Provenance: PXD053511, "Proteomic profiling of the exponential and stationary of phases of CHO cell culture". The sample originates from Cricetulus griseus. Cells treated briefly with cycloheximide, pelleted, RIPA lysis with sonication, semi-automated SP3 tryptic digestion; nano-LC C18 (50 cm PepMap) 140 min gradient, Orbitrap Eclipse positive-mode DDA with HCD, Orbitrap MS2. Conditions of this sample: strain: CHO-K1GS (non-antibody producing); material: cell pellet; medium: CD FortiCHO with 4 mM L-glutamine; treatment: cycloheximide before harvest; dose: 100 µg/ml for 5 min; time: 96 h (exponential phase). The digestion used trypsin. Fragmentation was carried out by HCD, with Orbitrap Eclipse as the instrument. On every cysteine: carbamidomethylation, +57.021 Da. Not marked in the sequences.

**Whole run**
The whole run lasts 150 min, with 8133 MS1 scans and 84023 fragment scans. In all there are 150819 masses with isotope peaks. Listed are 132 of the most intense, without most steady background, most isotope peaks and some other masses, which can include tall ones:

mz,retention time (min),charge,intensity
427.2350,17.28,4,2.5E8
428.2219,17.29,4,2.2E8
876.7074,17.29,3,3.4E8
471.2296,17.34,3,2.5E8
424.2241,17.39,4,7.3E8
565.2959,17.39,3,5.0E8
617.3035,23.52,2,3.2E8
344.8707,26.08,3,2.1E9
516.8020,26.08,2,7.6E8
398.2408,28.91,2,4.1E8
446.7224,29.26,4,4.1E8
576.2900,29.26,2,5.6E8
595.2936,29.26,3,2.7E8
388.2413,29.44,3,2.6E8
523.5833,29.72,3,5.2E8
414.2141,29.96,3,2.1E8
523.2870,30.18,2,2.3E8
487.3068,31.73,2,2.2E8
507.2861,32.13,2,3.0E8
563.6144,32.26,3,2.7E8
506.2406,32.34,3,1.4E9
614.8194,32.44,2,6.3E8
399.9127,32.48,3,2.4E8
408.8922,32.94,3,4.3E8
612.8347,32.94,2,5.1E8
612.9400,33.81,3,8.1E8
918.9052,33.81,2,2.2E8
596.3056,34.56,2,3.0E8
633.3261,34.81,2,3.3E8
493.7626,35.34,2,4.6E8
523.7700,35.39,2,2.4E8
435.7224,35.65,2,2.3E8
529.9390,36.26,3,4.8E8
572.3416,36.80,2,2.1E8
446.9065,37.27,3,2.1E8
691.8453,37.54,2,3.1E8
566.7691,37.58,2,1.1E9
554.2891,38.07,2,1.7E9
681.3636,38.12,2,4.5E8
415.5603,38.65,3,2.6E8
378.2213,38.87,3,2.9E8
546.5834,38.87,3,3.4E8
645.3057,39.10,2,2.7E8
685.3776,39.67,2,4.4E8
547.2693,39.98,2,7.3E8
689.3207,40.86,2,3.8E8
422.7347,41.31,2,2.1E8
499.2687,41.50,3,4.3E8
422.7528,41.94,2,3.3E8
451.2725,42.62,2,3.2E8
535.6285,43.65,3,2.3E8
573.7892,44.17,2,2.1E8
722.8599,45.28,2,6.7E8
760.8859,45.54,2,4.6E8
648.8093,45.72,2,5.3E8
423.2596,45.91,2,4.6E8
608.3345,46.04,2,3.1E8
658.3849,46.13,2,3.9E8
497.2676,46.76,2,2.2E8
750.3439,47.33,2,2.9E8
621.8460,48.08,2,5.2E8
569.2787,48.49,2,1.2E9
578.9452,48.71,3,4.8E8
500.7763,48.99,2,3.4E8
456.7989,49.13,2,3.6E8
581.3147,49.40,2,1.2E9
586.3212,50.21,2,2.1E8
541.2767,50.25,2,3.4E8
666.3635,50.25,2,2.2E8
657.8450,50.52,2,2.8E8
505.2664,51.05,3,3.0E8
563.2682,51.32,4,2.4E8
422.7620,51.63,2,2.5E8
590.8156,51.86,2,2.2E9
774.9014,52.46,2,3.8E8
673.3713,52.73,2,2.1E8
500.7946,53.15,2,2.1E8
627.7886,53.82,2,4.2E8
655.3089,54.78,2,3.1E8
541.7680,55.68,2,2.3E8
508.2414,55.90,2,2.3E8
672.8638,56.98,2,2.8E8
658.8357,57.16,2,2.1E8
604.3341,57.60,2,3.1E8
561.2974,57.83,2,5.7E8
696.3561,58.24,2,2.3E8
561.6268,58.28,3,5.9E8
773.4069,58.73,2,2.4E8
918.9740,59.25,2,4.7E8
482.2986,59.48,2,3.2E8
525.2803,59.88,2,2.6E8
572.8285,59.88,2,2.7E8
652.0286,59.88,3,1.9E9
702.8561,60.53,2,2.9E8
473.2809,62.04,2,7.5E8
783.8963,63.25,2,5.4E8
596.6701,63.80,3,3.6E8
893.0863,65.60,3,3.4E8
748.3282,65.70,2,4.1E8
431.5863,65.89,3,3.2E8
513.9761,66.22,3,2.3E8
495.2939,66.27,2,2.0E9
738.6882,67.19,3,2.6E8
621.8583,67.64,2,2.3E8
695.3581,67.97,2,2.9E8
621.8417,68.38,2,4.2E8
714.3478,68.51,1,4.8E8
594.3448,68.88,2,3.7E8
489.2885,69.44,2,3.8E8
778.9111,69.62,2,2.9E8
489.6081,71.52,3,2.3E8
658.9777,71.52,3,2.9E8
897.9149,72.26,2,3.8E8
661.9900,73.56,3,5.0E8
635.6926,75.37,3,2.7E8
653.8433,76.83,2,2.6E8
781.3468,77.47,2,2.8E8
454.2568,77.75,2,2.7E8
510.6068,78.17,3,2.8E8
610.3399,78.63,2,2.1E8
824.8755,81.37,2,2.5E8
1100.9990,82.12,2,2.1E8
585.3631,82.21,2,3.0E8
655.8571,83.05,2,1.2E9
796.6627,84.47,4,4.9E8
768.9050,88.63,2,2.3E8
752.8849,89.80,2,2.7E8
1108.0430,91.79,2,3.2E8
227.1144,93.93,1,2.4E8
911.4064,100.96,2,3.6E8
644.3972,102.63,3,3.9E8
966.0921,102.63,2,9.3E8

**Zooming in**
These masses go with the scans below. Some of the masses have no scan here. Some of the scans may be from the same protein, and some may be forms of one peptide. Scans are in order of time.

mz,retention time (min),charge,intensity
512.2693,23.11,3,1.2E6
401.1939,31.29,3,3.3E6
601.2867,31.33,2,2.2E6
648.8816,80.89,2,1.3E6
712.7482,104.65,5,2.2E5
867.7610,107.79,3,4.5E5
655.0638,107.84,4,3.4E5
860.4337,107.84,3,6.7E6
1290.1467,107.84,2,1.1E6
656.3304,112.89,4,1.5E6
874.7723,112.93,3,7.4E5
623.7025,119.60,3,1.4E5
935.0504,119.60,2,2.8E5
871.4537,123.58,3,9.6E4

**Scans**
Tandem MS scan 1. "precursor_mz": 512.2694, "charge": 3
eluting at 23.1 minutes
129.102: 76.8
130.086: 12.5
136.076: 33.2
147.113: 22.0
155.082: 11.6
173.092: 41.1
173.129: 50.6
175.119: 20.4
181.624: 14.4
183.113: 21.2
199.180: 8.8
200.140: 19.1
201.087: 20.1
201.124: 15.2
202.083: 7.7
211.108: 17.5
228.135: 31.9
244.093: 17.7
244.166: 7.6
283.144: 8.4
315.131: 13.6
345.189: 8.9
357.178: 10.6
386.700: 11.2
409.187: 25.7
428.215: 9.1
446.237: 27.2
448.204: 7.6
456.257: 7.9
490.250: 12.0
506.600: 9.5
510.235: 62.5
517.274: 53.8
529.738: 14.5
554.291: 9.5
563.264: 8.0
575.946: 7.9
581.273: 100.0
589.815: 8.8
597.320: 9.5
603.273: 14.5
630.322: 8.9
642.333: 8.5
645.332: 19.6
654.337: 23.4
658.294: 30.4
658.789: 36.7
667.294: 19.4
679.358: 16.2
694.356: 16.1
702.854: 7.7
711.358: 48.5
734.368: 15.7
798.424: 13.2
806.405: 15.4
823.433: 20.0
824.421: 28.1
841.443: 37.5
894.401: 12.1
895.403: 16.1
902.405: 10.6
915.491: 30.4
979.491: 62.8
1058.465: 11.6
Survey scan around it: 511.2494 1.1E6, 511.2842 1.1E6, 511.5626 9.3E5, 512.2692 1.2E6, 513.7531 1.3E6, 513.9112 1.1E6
Top hit: LNEAKPSTIATSM[+15.9949]R
ID confidence: 0.99
Not ruled out: none close
Source protein: Eukaryotic translation initiation factor 6 (Eif6, G3HAQ2)
Marked peaks:
129.102: 76.8 [?]
130.086: 12.5 [?]
136.076: 33.2 [?]
147.113: 22.0 [?]
155.082: 11.6 [AT-H2O internal]
173.092: 41.1 [AT internal]
173.129: 50.6 [?]
175.119: 20.4 [y1]
181.624: 14.4 [?]
183.113: 21.2 [?]
199.180: 8.8 [?]
200.140: 19.1 [a2]
201.087: 20.1 [EA internal]
201.124: 15.2 [?]
202.083: 7.7 [?]
211.108: 17.5 [b2-NH3]
228.135: 31.9 [b2]
244.093: 17.7 [NE internal]
244.166: 7.6 [?]
283.144: 8.4 [?]
315.131: 13.6 [NEA internal]
345.189: 8.9 [y3-CH4SO]
357.178: 10.6 [b3]
386.700: 11.2 [?]
409.187: 25.7 [y3]
428.215: 9.1 [b4]
446.237: 27.2 [y4-CH4SO]
448.204: 7.6 [?]
456.257: 7.9 [?]
490.250: 12.0 [y9(2+)]
506.600: 9.5 [?]
510.235: 62.5 [y4]
517.274: 53.8 [y5-CH4SO]
529.738: 14.5 [?]
554.291: 9.5 [y10(2+)]
563.264: 8.0 [y5-H2O]
575.946: 7.9 [?]
581.273: 100.0 [y5]
589.815: 8.8 [y11(2+)]
597.320: 9.5 [?]
603.273: 14.5 [?]
630.322: 8.9 [?]
642.333: 8.5 [?]
645.332: 19.6 [y12-H2O(2+)]
654.337: 23.4 [y12(2+)]
658.294: 30.4 [?]
658.789: 36.7 [?]
667.294: 19.4 [?]
679.358: 16.2 [y13-CH4SO(2+)]
694.356: 16.1 [y6]
702.854: 7.7 [?]
711.358: 48.5 [y13(2+)]
734.368: 15.7 [?]
798.424: 13.2 [?]
806.405: 15.4 [?]
823.433: 20.0 [b8-H2O]
824.421: 28.1 [b8-NH3]
841.443: 37.5 [b8]
894.401: 12.1 [?]
895.403: 16.1 [?]
902.405: 10.6 [?]
915.491: 30.4 [y9-CH4SO]
979.491: 62.8 [y9]
1058.465: 11.6 [?]

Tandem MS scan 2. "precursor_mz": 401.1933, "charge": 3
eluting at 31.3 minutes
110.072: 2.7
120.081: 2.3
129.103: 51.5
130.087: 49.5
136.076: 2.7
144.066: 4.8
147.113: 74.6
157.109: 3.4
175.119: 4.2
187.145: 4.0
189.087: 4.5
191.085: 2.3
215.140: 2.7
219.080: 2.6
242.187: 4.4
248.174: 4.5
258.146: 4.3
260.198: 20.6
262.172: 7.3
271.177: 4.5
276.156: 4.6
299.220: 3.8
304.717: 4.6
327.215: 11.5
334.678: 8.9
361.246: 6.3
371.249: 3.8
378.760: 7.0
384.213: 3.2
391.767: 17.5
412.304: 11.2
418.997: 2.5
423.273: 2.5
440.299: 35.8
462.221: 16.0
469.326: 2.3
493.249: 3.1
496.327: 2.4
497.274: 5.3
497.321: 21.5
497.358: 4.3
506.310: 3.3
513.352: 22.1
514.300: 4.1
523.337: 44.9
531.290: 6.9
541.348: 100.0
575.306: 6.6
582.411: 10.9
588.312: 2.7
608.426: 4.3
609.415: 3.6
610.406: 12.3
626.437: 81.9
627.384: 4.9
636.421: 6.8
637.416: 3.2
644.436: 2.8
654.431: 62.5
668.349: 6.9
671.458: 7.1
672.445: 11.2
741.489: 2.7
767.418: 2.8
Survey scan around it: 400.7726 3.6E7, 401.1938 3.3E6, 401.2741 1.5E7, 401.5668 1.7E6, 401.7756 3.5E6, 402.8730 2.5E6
Top hit: DTSMVHELNR
ID confidence: 0.90
Not ruled out: none close
Source protein: a variant or close relative of Protein transport protein Sec61 subunit alpha isoform X2 (Sec61a1, A0A8C2MAA1)
Marked peaks:
110.072: 2.7 [H immonium]
120.081: 2.3 [?]
129.103: 51.5 [?]
130.087: 49.5 [?]
136.076: 2.7 [?]
144.066: 4.8 [?]
147.113: 74.6 [?]
157.109: 3.4 [y1-H2O]
175.119: 4.2 [y1]
187.145: 4.0 [?]
189.087: 4.5 [a2]
191.085: 2.3 [?]
215.140: 2.7 [?]
219.080: 2.6 [?]
242.187: 4.4 [?]
248.174: 4.5 [?]
258.146: 4.3 [?]
260.198: 20.6 [?]
262.172: 7.3 [?]
271.177: 4.5 [?]
276.156: 4.6 [?]
299.220: 3.8 [?]
304.717: 4.6 [?]
327.215: 11.5 [?]
334.678: 8.9 [y5(2+)]
361.246: 6.3 [?]
371.249: 3.8 [?]
378.760: 7.0 [?]
384.213: 3.2 [y6(2+)]
391.767: 17.5 [?]
412.304: 11.2 [?]
418.997: 2.5 [?]
423.273: 2.5 [?]
440.299: 35.8 [?]
462.221: 16.0 [?]
469.326: 2.3 [?]
493.249: 3.1 [y8(2+)]
496.327: 2.4 [?]
497.274: 5.3 [?]
497.321: 21.5 [?]
497.358: 4.3 [?]
506.310: 3.3 [?]
513.352: 22.1 [?]
514.300: 4.1 [?]
523.337: 44.9 [?]
531.290: 6.9 [y4]
541.348: 100.0 [?]
575.306: 6.6 [?]
582.411: 10.9 [?]
588.312: 2.7 [?]
608.426: 4.3 [?]
609.415: 3.6 [?]
610.406: 12.3 [?]
626.437: 81.9 [?]
627.384: 4.9 [?]
636.421: 6.8 [?]
637.416: 3.2 [?]
644.436: 2.8 [?]
654.431: 62.5 [?]
668.349: 6.9 [y5]
671.458: 7.1 [?]
672.445: 11.2 [?]
741.489: 2.7 [?]
767.418: 2.8 [y6]
Probable second peptide in the scan: KATVNLLGEEK, charge 3, m/z 401.23; its peaks: 147.113 y1 | 276.156 y2 | 462.221 y4 | 514.300 b5 | 575.306 y5 | 627.384 b6

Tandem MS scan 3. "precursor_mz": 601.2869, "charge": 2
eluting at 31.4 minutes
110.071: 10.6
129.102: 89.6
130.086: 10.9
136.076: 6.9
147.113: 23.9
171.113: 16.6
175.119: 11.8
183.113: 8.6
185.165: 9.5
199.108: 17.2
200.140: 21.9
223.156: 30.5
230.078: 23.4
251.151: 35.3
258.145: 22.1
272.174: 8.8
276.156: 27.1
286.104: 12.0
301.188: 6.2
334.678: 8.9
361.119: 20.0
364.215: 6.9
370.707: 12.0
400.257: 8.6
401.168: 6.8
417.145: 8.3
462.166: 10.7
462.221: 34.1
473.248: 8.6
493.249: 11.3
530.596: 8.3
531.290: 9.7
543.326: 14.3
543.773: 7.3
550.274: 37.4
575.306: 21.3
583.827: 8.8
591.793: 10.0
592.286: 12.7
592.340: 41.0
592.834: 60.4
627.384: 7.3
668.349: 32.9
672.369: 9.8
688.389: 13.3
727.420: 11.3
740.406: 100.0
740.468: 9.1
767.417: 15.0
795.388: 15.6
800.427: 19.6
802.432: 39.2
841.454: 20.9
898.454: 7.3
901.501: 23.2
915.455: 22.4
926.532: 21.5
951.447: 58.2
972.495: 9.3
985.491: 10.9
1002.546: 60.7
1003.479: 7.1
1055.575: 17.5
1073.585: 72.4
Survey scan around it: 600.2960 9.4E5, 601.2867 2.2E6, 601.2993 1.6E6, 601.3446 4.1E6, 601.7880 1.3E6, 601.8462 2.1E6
The same neutral mass as scan 2, in a different charge state and at about the same time. The peaks in common include that scan's y1, y4, y5, y5(2+), y6 and y8(2+).
Top hit: DTSMVHELNR
ID confidence: 0.90
Not ruled out: none close
Source protein: a variant or close relative of Protein transport protein Sec61 subunit alpha isoform X2 (Sec61a1, A0A8C2MAA1)
Marked peaks:
110.071: 10.6 [H immonium]
129.102: 89.6 [?]
130.086: 10.9 [?]
136.076: 6.9 [?]
147.113: 23.9 [?]
171.113: 16.6 [?]
175.119: 11.8 [y1]
183.113: 8.6 [?]
185.165: 9.5 [?]
199.108: 17.2 [?]
200.140: 21.9 [?]
223.156: 30.5 [?]
230.078: 23.4 [?]
251.151: 35.3 [?]
258.145: 22.1 [?]
272.174: 8.8 [?]
276.156: 27.1 [?]
286.104: 12.0 [b3-H2O]
301.188: 6.2 [?]
334.678: 8.9 [y5(2+)]
361.119: 20.0 [?]
364.215: 6.9 [?]
370.707: 12.0 [?]
400.257: 8.6 [?]
401.168: 6.8 [?]
417.145: 8.3 [b4-H2O]
462.166: 10.7 [?]
462.221: 34.1 [?]
473.248: 8.6 [?]
493.249: 11.3 [y8(2+)]
530.596: 8.3 [?]
531.290: 9.7 [y4]
543.326: 14.3 [?]
543.773: 7.3 [y9(2+)]
550.274: 37.4 [?]
575.306: 21.3 [?]
583.827: 8.8 [?]
591.793: 10.0 [?]
592.286: 12.7 [precursor-H2O(2+)]
592.340: 41.0 [?]
592.834: 60.4 [?]
627.384: 7.3 [?]
668.349: 32.9 [y5]
672.369: 9.8 [?]
688.389: 13.3 [?]
727.420: 11.3 [?]
740.406: 100.0 [?]
740.468: 9.1 [?]
767.417: 15.0 [y6]
795.388: 15.6 [?]
800.427: 19.6 [?]
802.432: 39.2 [?]
841.454: 20.9 [?]
898.454: 7.3 [y7]
901.501: 23.2 [?]
915.455: 22.4 [?]
926.532: 21.5 [?]
951.447: 58.2 [?]
972.495: 9.3 [?]
985.491: 10.9 [y8]
1002.546: 60.7 [?]
1003.479: 7.1 [?]
1055.575: 17.5 [?]
1073.585: 72.4 [?]
Probable second peptide in the scan: KATVNLLGEEK, charge 2, m/z 601.35; its peaks: 147.113 y1 | 200.140 b2 | 276.156 y2 | 301.188 b3 | 400.257 b4 | 462.221 y4 | 575.306 y5 | 627.384 b6 | 688.389 y6 | 740.468 b7 | 802.432 y7 | 901.501 y8 | 926.532 b9 | 1002.546 y9 | 1055.575 b10 | 1073.585 y10

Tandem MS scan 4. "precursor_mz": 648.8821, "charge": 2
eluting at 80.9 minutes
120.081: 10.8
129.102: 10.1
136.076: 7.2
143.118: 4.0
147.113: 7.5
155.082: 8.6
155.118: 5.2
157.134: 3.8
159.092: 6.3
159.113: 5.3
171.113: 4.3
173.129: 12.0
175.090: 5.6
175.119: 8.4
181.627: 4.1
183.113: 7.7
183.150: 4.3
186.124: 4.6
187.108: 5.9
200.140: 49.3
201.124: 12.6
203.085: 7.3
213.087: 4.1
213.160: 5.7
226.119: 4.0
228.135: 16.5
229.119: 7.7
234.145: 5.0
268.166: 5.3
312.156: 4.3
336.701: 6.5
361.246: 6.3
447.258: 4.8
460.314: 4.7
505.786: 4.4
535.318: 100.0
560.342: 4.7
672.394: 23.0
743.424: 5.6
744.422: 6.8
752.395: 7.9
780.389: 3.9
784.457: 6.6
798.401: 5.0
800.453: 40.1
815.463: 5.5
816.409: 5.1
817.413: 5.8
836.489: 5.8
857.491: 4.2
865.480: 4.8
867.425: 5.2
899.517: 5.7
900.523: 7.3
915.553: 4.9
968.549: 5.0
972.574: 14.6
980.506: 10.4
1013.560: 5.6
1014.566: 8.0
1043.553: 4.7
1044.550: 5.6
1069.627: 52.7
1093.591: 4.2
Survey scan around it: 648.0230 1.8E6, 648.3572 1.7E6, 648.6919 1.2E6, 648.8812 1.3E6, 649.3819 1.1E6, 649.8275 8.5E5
Top hit: unknown
Seems to contain ions of: VSGIDATTALNVGAPDVTLK, charge 3, m/z 648.02; its peaks: 147.113 y1 | 187.108 b2 | 361.246 y3 | 460.314 y4 | 672.394 y6 | 800.453 y8 | 816.409 b9 | 899.517 y9 | 1013.560 y10

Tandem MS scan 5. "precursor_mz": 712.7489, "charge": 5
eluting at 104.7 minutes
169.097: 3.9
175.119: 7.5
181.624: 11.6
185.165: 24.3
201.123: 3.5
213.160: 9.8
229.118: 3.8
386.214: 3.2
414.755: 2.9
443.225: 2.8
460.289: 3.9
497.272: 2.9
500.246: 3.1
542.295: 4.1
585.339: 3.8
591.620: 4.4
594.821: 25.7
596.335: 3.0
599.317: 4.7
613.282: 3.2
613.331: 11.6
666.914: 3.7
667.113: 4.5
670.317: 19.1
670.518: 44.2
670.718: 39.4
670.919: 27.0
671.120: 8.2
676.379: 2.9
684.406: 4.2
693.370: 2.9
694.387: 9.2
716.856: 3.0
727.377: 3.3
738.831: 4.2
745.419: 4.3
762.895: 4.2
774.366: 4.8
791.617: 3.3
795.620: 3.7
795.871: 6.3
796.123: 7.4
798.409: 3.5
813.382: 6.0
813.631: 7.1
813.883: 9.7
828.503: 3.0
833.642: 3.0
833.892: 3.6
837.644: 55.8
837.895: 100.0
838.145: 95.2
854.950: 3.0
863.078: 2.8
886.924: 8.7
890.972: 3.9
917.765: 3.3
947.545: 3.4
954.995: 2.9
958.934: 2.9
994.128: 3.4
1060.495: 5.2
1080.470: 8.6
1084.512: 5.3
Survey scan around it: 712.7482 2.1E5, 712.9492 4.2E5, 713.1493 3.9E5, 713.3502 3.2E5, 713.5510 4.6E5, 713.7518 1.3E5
Top hit: VLPAQATEYAFAFIQVPQDEDARTDAVDSVVR and a calcium ion in place of two protons (+37.947 Da), position not fixed by the fragments
ID confidence: 0.40
Not ruled out: none close
Source protein: Staphylococcal nuclease domain-containing protein (Snd1, A0A9J7JA06), if the peptide is right
Marked peaks:
169.097: 3.9 [?]
175.119: 7.5 [y1]
181.624: 11.6 [?]
185.165: 24.3 [a2]
201.123: 3.5 [?]
213.160: 9.8 [b2]
229.118: 3.8 [?]
386.214: 3.2 [?]
414.755: 2.9 [?]
443.225: 2.8 [?]
460.289: 3.9 [y4]
497.272: 2.9 [?]
500.246: 3.1 [?]
542.295: 4.1 [?]
585.339: 3.8 [?]
591.620: 4.4 [y16(3+)]
594.821: 25.7 [y11(2+)]
596.335: 3.0 [?]
599.317: 4.7 [?]
613.282: 3.2 [?]
613.331: 11.6 [?]
666.914: 3.7 [?]
667.113: 4.5 [?]
670.317: 19.1 [y30(5+)]
670.518: 44.2 [y30(5+) isotope]
670.718: 39.4 [y30(5+) 2nd isotope]
670.919: 27.0 [y30(5+) 3rd isotope]
671.120: 8.2 [?]
676.379: 2.9 [?]
684.406: 4.2 [?]
693.370: 2.9 [?]
694.387: 9.2 [?]
716.856: 3.0 [y13(2+)]
727.377: 3.3 [?]
738.831: 4.2 [?]
745.419: 4.3 [y7]
762.895: 4.2 [?]
774.366: 4.8 [y14(2+)]
791.617: 3.3 [?]
795.620: 3.7 [?]
795.871: 6.3 [?]
796.123: 7.4 [?]
798.409: 3.5 [?]
813.382: 6.0 [?]
813.631: 7.1 [?]
813.883: 9.7 [?]
828.503: 3.0 [?]
833.642: 3.0 [?]
833.892: 3.6 [?]
837.644: 55.8 [?]
837.895: 100.0 [?]
838.145: 95.2 [?]
854.950: 3.0 [?]
863.078: 2.8 [?]
886.924: 8.7 [y16(2+)]
890.972: 3.9 [?]
917.765: 3.3 [?]
947.545: 3.4 [?]
954.995: 2.9 [?]
958.934: 2.9 [?]
994.128: 3.4 [y26(3+)]
1060.495: 5.2 [y28(3+)]
1080.470: 8.6 [?]
1084.512: 5.3 [?]

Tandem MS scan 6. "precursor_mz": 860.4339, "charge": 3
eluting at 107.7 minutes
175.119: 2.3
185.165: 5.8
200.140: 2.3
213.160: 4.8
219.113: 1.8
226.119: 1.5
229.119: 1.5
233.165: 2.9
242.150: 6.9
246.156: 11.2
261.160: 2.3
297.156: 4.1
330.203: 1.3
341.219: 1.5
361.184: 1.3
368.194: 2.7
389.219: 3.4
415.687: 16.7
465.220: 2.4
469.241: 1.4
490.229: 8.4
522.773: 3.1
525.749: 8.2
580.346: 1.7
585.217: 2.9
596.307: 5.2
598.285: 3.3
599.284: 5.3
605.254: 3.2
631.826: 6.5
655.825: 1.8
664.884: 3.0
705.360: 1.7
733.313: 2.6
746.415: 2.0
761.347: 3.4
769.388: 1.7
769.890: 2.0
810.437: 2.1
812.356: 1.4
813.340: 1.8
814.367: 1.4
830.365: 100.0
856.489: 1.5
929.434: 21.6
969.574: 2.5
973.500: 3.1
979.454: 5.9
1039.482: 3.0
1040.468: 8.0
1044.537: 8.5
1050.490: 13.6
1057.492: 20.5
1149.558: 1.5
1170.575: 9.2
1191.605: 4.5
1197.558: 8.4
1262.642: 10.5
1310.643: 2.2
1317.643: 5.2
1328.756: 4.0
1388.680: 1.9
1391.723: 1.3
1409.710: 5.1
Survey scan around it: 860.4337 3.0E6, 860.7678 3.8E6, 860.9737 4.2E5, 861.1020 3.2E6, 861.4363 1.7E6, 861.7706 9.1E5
Top hit: VLPAQATEYAFAFIQVPQDEDAR
ID confidence: 0.99
Not ruled out: none close
Source protein: Staphylococcal nuclease domain-containing protein (Snd1, A0A9J7JA06)
Marked peaks:
175.119: 2.3 [y1]
185.165: 5.8 [a2]
200.140: 2.3 [?]
213.160: 4.8 [b2]
219.113: 1.8 [AF internal]
226.119: 1.5 [PQ internal]
229.119: 1.5 [?]
233.165: 2.9 [FI-CO internal]
242.150: 6.9 [IQ internal]
246.156: 11.2 [y2]
261.160: 2.3 [FI internal]
297.156: 4.1 [PAQ internal]
330.203: 1.3 [?]
341.219: 1.5 [IQV internal]
361.184: 1.3 [y3]
368.194: 2.7 [PAQA internal]
389.219: 3.4 [FIQ internal]
415.687: 16.7 [y7(2+)]
465.220: 2.4 [y8(2+)]
469.241: 1.4 [PAQAT internal]
490.229: 8.4 [y4]
522.773: 3.1 [?]
525.749: 8.2 [?]
580.346: 1.7 [b6]
585.217: 2.9 [PQDED internal]
596.307: 5.2 [?]
598.285: 3.3 [PAQATE internal]
599.284: 5.3 [?]
605.254: 3.2 [y5]
631.826: 6.5 [?]
655.825: 1.8 [?]
664.884: 3.0 [?]
705.360: 1.7 [?]
733.313: 2.6 [y6]
746.415: 2.0 [?]
761.347: 3.4 [?]
769.388: 1.7 [?]
769.890: 2.0 [?]
810.437: 2.1 [b8]
812.356: 1.4 [y7-H2O]
813.340: 1.8 [y7-NH3]
814.367: 1.4 [?]
830.365: 100.0 [y7]
856.489: 1.5 [?]
929.434: 21.6 [y8]
969.574: 2.5 [?]
973.500: 3.1 [b9]
979.454: 5.9 [?]
1039.482: 3.0 [y9-H2O]
1040.468: 8.0 [y9-NH3]
1044.537: 8.5 [b10]
1050.490: 13.6 [?]
1057.492: 20.5 [y9]
1149.558: 1.5 [?]
1170.575: 9.2 [y10]
1191.605: 4.5 [b11]
1197.558: 8.4 [?]
1262.642: 10.5 [b12]
1310.643: 2.2 [?]
1317.643: 5.2 [y11]
1328.756: 4.0 [?]
1388.680: 1.9 [y12]
1391.723: 1.3 [?]
1409.710: 5.1 [b13]

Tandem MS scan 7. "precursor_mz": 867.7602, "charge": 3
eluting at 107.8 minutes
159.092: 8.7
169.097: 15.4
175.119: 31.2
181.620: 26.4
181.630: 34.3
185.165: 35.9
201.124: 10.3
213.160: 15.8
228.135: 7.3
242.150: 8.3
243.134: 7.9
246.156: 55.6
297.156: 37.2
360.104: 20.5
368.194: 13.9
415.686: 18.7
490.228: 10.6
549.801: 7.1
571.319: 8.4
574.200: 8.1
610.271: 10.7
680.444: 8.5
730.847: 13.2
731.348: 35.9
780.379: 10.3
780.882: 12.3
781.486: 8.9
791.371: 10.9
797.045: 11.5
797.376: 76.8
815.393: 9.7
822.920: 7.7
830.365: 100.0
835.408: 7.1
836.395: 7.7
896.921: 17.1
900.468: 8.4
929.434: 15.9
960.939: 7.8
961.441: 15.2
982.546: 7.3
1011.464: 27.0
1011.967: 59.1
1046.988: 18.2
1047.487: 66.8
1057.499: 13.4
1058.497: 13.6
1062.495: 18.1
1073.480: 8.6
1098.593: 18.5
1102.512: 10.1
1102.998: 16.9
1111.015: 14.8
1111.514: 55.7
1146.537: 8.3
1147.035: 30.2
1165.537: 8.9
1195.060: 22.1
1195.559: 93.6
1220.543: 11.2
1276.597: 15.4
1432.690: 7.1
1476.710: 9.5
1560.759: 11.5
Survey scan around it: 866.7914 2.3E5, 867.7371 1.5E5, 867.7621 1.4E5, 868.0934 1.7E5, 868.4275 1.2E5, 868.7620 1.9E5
Against scan 6, the neutral mass is about 21.98 Da heavier. Recurring here: scan 6's b2, y1, y2, y4, y7, y7(2+), y8 and y9.
Top hit: VLPAQATEYAFAFIQVPQDEDAR, carrying a sodium ion in place of a proton (+21.982 Da) at an undetermined site
ID confidence: 0.90
Not ruled out: none close
Source protein: Staphylococcal nuclease domain-containing protein (Snd1, A0A9J7JA06)
Marked peaks:
159.092: 8.7 [?]
169.097: 15.4 [?]
175.119: 31.2 [y1]
181.620: 26.4 [?]
181.630: 34.3 [?]
185.165: 35.9 [a2]
201.124: 10.3 [?]
213.160: 15.8 [b2]
228.135: 7.3 [?]
242.150: 8.3 [?]
243.134: 7.9 [?]
246.156: 55.6 [y2]
297.156: 37.2 [PAQ internal]
360.104: 20.5 [DED internal]
368.194: 13.9 [PAQA internal]
415.686: 18.7 [y7(2+)]
490.228: 10.6 [y4]
549.801: 7.1 [?]
571.319: 8.4 [?]
574.200: 8.1 [?]
610.271: 10.7 [?]
680.444: 8.5 [?]
730.847: 13.2 [?]
731.348: 35.9 [?]
780.379: 10.3 [?]
780.882: 12.3 [?]
781.486: 8.9 [?]
791.371: 10.9 [?]
797.045: 11.5 [y21(3+)]
797.376: 76.8 [?]
815.393: 9.7 [b8-NH3]
822.920: 7.7 [?]
830.365: 100.0 [y7]
835.408: 7.1 [?]
836.395: 7.7 [?]
896.921: 17.1 [?]
900.468: 8.4 [?]
929.434: 15.9 [y8]
960.939: 7.8 [y16(2+)]
961.441: 15.2 [y16(2+) isotope]
982.546: 7.3 [?]
1011.464: 27.0 [y17(2+)]
1011.967: 59.1 [y17(2+) isotope]
1046.988: 18.2 [y18(2+)]
1047.487: 66.8 [?]
1057.499: 13.4 [y9]
1058.497: 13.6 [y9 isotope]
1062.495: 18.1 [?]
1073.480: 8.6 [?]
1098.593: 18.5 [?]
1102.512: 10.1 [?]
1102.998: 16.9 [?]
1111.015: 14.8 [y19(2+)]
1111.514: 55.7 [?]
1146.537: 8.3 [y20(2+)]
1147.035: 30.2 [?]
1165.537: 8.9 [?]
1195.060: 22.1 [y21(2+)]
1195.559: 93.6 [?]
1220.543: 11.2 [?]
1276.597: 15.4 [?]
1432.690: 7.1 [?]
1476.710: 9.5 [?]
1560.759: 11.5 [?]

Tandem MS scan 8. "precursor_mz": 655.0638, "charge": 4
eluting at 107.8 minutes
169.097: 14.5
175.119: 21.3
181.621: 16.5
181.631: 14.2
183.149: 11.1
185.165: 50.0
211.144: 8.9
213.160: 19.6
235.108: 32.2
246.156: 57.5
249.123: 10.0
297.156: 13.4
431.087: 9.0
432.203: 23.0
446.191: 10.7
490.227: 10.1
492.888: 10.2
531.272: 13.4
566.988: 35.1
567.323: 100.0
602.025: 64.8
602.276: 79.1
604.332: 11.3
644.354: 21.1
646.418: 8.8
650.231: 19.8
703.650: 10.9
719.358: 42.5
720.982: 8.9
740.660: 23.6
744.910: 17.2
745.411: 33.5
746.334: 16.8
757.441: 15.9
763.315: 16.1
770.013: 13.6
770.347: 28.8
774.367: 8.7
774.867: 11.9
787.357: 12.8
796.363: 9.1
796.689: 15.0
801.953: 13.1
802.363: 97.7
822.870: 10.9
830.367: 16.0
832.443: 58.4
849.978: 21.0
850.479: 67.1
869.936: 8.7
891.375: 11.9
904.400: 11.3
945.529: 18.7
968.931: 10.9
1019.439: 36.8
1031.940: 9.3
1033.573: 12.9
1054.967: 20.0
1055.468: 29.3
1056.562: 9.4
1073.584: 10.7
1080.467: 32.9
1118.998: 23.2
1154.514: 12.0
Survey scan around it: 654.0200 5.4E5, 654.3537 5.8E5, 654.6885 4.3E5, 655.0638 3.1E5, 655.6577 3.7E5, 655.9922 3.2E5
Against scan 6, the neutral mass is about 37.95 Da heavier. The peaks in common include that scan's b2, y1, y2 and y4.
Top hit: VLPAQATEYAFAFIQVPQDEDAR with a calcium ion in place of two protons (+37.947 Da); the site is not settled
ID confidence: 0.90
Not ruled out: none close
Source protein: Staphylococcal nuclease domain-containing protein (Snd1, A0A9J7JA06)
Marked peaks:
169.097: 14.5 [?]
175.119: 21.3 [y1]
181.621: 16.5 [?]
181.631: 14.2 [?]
183.149: 11.1 [?]
185.165: 50.0 [a2]
211.144: 8.9 [?]
213.160: 19.6 [b2]
235.108: 32.2 [?]
246.156: 57.5 [y2]
249.123: 10.0 [?]
297.156: 13.4 [?]
431.087: 9.0 [?]
432.203: 23.0 [?]
446.191: 10.7 [?]
490.227: 10.1 [y4]
492.888: 10.2 [?]
531.272: 13.4 [?]
566.988: 35.1 [?]
567.323: 100.0 [?]
602.025: 64.8 [y21(4+)]
602.276: 79.1 [y21(4+) isotope]
604.332: 11.3 [?]
644.354: 21.1 [?]
646.418: 8.8 [?]
650.231: 19.8 [?]
703.650: 10.9 [?]
719.358: 42.5 [?]
720.982: 8.9 [?]
740.660: 23.6 [?]
744.910: 17.2 [?]
745.411: 33.5 [?]
746.334: 16.8 [?]
757.441: 15.9 [?]
763.315: 16.1 [?]
770.013: 13.6 [?]
770.347: 28.8 [?]
774.367: 8.7 [?]
774.867: 11.9 [?]
787.357: 12.8 [y13(2+)]
796.363: 9.1 [?]
796.689: 15.0 [?]
801.953: 13.1 [?]
802.363: 97.7 [?]
822.870: 10.9 [y14(2+)]
830.367: 16.0 [?]
832.443: 58.4 [?]
849.978: 21.0 [?]
850.479: 67.1 [?]
869.936: 8.7 [?]
891.375: 11.9 [?]
904.400: 11.3 [y15(2+)]
945.529: 18.7 [?]
968.931: 10.9 [y16(2+)]
1019.439: 36.8 [?]
1031.940: 9.3 [?]
1033.573: 12.9 [?]
1054.967: 20.0 [y18(2+)]
1055.468: 29.3 [y18(2+) isotope]
1056.562: 9.4 [?]
1073.584: 10.7 [?]
1080.467: 32.9 [?]
1118.998: 23.2 [y19(2+)]
1154.514: 12.0 [y20(2+)]

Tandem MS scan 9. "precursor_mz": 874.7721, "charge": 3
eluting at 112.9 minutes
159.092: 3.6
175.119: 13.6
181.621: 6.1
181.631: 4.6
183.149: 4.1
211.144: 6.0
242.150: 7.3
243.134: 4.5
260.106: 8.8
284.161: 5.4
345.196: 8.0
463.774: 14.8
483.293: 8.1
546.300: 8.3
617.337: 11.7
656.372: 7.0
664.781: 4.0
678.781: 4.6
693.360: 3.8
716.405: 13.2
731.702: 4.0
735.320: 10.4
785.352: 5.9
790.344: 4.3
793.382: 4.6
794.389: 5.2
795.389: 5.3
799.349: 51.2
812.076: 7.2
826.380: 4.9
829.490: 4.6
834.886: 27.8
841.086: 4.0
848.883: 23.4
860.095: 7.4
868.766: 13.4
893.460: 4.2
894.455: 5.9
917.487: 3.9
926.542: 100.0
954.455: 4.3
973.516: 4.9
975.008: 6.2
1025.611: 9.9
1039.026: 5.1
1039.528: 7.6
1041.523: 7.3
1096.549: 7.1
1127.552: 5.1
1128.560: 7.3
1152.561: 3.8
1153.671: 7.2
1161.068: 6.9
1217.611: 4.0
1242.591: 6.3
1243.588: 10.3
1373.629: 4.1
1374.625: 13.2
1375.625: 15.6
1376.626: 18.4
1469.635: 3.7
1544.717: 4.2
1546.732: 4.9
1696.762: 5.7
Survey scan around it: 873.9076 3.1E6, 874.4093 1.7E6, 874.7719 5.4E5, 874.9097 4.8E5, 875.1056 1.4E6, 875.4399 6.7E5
Top hit: TSIEDQDELSSLLQVPLVAGTVNR with a calcium ion in place of two protons (+37.947 Da); the site is not settled
ID confidence: 0.90
Not ruled out: none close
Source protein: Eukaryotic translation initiation factor 6 (Eif6, G3HAQ2)
Marked peaks:
159.092: 3.6 [?]
175.119: 13.6 [y1]
181.621: 6.1 [?]
181.631: 4.6 [?]
183.149: 4.1 [PL-CO internal]
211.144: 6.0 [PL internal]
242.150: 7.3 [LQ internal]
243.134: 4.5 [IE internal]
260.106: 8.8 [?]
284.161: 5.4 [b3-H2O]
345.196: 8.0 [?]
463.774: 14.8 [y9(2+)]
483.293: 8.1 [?]
546.300: 8.3 [y5]
617.337: 11.7 [y6]
656.372: 7.0 [?]
664.781: 4.0 [?]
678.781: 4.6 [?]
693.360: 3.8 [?]
716.405: 13.2 [y7]
731.702: 4.0 [?]
735.320: 10.4 [?]
785.352: 5.9 [?]
790.344: 4.3 [?]
793.382: 4.6 [?]
794.389: 5.2 [?]
795.389: 5.3 [?]
799.349: 51.2 [?]
812.076: 7.2 [y22(3+)]
826.380: 4.9 [?]
829.490: 4.6 [y8]
834.886: 27.8 [?]
841.086: 4.0 [y23(3+)]
848.883: 23.4 [?]
860.095: 7.4 [?]
868.766: 13.4 [precursor-H2O(3+)]
893.460: 4.2 [?]
894.455: 5.9 [?]
917.487: 3.9 [y17(2+)]
926.542: 100.0 [y9]
954.455: 4.3 [?]
973.516: 4.9 [?]
975.008: 6.2 [y18(2+)]
1025.611: 9.9 [y10]
1039.026: 5.1 [y19(2+)]
1039.528: 7.6 [y19(2+) isotope]
1041.523: 7.3 [?]
1096.549: 7.1 [y20(2+)]
1127.552: 5.1 [?]
1128.560: 7.3 [?]
1152.561: 3.8 [y21-NH3(2+)]
1153.671: 7.2 [y11]
1161.068: 6.9 [y21(2+)]
1217.611: 4.0 [y22(2+)]
1242.591: 6.3 [?]
1243.588: 10.3 [?]
1373.629: 4.1 [?]
1374.625: 13.2 [?]
1375.625: 15.6 [?]
1376.626: 18.4 [?]
1469.635: 3.7 [b13]
1544.717: 4.2 [?]
1546.732: 4.9 [?]
1696.762: 5.7 [b15]

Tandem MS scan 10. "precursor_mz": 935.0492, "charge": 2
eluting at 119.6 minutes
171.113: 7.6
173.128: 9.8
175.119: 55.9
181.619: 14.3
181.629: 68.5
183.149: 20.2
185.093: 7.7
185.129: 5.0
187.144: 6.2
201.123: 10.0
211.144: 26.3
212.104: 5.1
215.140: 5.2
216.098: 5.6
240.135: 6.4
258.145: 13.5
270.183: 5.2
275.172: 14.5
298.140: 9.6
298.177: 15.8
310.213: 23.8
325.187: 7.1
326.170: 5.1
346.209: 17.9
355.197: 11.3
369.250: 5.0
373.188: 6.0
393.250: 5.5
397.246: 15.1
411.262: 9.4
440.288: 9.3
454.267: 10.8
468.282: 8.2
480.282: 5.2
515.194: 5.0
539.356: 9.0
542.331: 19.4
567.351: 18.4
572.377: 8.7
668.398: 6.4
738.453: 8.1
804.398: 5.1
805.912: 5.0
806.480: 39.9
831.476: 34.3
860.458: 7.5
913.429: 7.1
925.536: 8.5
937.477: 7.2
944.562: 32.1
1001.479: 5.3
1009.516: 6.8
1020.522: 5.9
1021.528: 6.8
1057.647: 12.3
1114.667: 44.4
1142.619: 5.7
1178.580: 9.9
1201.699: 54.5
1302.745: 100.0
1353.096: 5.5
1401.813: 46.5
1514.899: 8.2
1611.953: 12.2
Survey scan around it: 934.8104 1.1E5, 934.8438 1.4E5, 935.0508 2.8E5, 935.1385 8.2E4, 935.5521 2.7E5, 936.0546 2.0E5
Top hit: GISPIVTSGLIMQLLAGAK
ID confidence: 0.99
Not ruled out: none close
Source protein: Protein transport protein Sec61 subunit alpha isoform X2 (Sec61a1, A0A8C2MAA1)
Marked peaks:
171.113: 7.6 [b2]
173.128: 9.8 [?]
175.119: 55.9 [?]
181.619: 14.3 [?]
181.629: 68.5 [?]
183.149: 20.2 [PI-CO internal]
185.093: 7.7 [SP internal]
185.129: 5.0 [LA internal]
187.144: 6.2 [?]
201.123: 10.0 [y2-NH3]
211.144: 26.3 [PI internal]
212.104: 5.1 [?]
215.140: 5.2 [?]
216.098: 5.6 [?]
240.135: 6.4 [b3-H2O]
258.145: 13.5 [b3]
270.183: 5.2 [?]
275.172: 14.5 [y3]
298.140: 9.6 [?]
298.177: 15.8 [ISP internal]
310.213: 23.8 [PIV internal]
325.187: 7.1 [?]
326.170: 5.1 [?]
346.209: 17.9 [y4]
355.197: 11.3 [b4]
369.250: 5.0 [?]
373.188: 6.0 [IMQ internal]
393.250: 5.5 [?]
397.246: 15.1 [SPIV internal]
411.262: 9.4 [ISPI internal]
440.288: 9.3 [a5]
454.267: 10.8 [?]
468.282: 8.2 [b5]
480.282: 5.2 [?]
515.194: 5.0 [?]
539.356: 9.0 [a6]
542.331: 19.4 [?]
567.351: 18.4 [b6]
572.377: 8.7 [y6]
668.398: 6.4 [b7]
738.453: 8.1 [?]
804.398: 5.1 [?]
805.912: 5.0 [?]
806.480: 39.9 [y16(2+)]
831.476: 34.3 [y8]
860.458: 7.5 [?]
913.429: 7.1 [?]
925.536: 8.5 [b10]
937.477: 7.2 [?]
944.562: 32.1 [y9]
1001.479: 5.3 [?]
1009.516: 6.8 [?]
1020.522: 5.9 [?]
1021.528: 6.8 [?]
1057.647: 12.3 [y10]
1114.667: 44.4 [y11]
1142.619: 5.7 [?]
1178.580: 9.9 [?]
1201.699: 54.5 [y12]
1302.745: 100.0 [y13]
1353.096: 5.5 [?]
1401.813: 46.5 [y14]
1514.899: 8.2 [y15]
1611.953: 12.2 [y16]

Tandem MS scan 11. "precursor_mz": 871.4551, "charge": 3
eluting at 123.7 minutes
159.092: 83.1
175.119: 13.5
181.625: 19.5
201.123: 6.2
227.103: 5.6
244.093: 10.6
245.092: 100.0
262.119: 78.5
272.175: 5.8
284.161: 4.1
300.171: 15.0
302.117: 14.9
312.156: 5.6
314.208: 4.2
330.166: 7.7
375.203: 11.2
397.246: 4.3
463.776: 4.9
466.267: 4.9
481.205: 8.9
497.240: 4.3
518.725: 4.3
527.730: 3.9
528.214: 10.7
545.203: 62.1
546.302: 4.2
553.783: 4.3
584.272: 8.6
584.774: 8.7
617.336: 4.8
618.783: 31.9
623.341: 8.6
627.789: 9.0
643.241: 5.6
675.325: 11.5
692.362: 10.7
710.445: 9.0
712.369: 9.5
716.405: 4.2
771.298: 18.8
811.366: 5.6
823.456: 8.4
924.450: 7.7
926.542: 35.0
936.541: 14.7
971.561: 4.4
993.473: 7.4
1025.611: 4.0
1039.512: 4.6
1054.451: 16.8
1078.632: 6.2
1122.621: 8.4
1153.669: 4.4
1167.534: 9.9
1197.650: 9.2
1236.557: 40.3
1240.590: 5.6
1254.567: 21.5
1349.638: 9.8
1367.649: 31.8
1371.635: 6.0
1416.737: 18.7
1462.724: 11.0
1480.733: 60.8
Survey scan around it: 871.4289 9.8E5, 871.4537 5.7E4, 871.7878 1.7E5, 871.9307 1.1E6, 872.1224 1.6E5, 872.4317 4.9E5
Top hit: [+27.9949]-TSIEDQDELSSLLQVPLVAGTVNR
ID confidence: 0.20
Not ruled out: TS[+27.9949]IEDQDELSSLLQVPLVAGTVNR (0.10); T[+27.9949]SIEDQDELSSLLQVPLVAGTVNR (0.05)
Source protein: Eukaryotic translation initiation factor 6 (Eif6, G3HAQ2), if the peptide is right
Marked peaks (first sequence):
159.092: 83.1 [?]
175.119: 13.5 [y1]
181.625: 19.5 [?]
201.123: 6.2 [?]
227.103: 5.6 [?]
244.093: 10.6 [?]
245.092: 100.0 [?]
262.119: 78.5 [?]
272.175: 5.8 [?]
284.161: 4.1 [?]
300.171: 15.0 [?]
302.117: 14.9 [?]
312.156: 5.6 [b3-H2O]
314.208: 4.2 [?]
330.166: 7.7 [b3]
375.203: 11.2 [?]
397.246: 4.3 [?]
463.776: 4.9 [y9(2+)]
466.267: 4.9 [?]
481.205: 8.9 [?]
497.240: 4.3 [?]
518.725: 4.3 [?]
527.730: 3.9 [?]
528.214: 10.7 [?]
545.203: 62.1 [?]
546.302: 4.2 [y5]
553.783: 4.3 [?]
584.272: 8.6 [?]
584.774: 8.7 [?]
617.336: 4.8 [y6]
618.783: 31.9 [?]
623.341: 8.6 [?]
627.789: 9.0 [?]
643.241: 5.6 [?]
675.325: 11.5 [?]
692.362: 10.7 [?]
710.445: 9.0 [?]
712.369: 9.5 [?]
716.405: 4.2 [y7]
771.298: 18.8 [?]
811.366: 5.6 [?]
823.456: 8.4 [?]
924.450: 7.7 [?]
926.542: 35.0 [y9]
936.541: 14.7 [?]
971.561: 4.4 [?]
993.473: 7.4 [?]
1025.611: 4.0 [y10]
1039.512: 4.6 [?]
1054.451: 16.8 [?]
1078.632: 6.2 [?]
1122.621: 8.4 [?]
1153.669: 4.4 [y11]
1167.534: 9.9 [?]
1197.650: 9.2 [?]
1236.557: 40.3 [?]
1240.590: 5.6 [?]
1254.567: 21.5 [?]
1349.638: 9.8 [?]
1367.649: 31.8 [?]
1371.635: 6.0 [?]
1416.737: 18.7 [?]
1462.724: 11.0 [?]
1480.733: 60.8 [?]

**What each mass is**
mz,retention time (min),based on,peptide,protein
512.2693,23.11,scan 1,LNEAKPSTIATSM[+15.9949]R,Eif6
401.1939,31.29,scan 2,DTSMVHELNR,a variant or close relative of Sec61a1
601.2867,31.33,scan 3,DTSMVHELNR,a variant or close relative of Sec61a1
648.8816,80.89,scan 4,unassigned,-
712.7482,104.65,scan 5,"VLPAQATEYAFAFIQVPQDEDARTDAVDSVVR, carrying a calcium ion in place of two protons (+37.947 Da) at an undetermined site (only a guess)","Snd1, if the peptide is right"
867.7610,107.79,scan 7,"VLPAQATEYAFAFIQVPQDEDAR plus a sodium ion in place of a proton (+21.982 Da), site not determined",Snd1
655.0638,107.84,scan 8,"VLPAQATEYAFAFIQVPQDEDAR, carrying a calcium ion in place of two protons (+37.947 Da) at an undetermined site",Snd1
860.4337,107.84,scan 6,VLPAQATEYAFAFIQVPQDEDAR,Snd1
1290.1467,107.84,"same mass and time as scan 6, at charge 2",VLPAQATEYAFAFIQVPQDEDAR,Snd1
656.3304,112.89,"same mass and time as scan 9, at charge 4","TSIEDQDELSSLLQVPLVAGTVNR, carrying a calcium ion in place of two protons (+37.947 Da) at an undetermined site",Eif6
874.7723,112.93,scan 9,"TSIEDQDELSSLLQVPLVAGTVNR plus a calcium ion in place of two protons (+37.947 Da), site not determined",Eif6
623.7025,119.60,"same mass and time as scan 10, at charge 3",GISPIVTSGLIMQLLAGAK,Sec61a1
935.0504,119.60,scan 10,GISPIVTSGLIMQLLAGAK,Sec61a1
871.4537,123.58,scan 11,[+27.9949]-TSIEDQDELSSLLQVPLVAGTVNR (only a guess),"Eif6, if the peptide is right"

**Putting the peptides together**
- Scans 1 and 9: 2 peptides of Eukaryotic translation initiation factor 6 (Eif6, G3HAQ2). These scans cover residues 165-188 and 224-237 of its 245 residues. Scan 11 may belong here too.
- Scans 2, 3 and 10: 2 peptides of Protein transport protein Sec61 subunit alpha isoform X2 (Sec61a1, A0A8C2MAA1) or of its close relatives.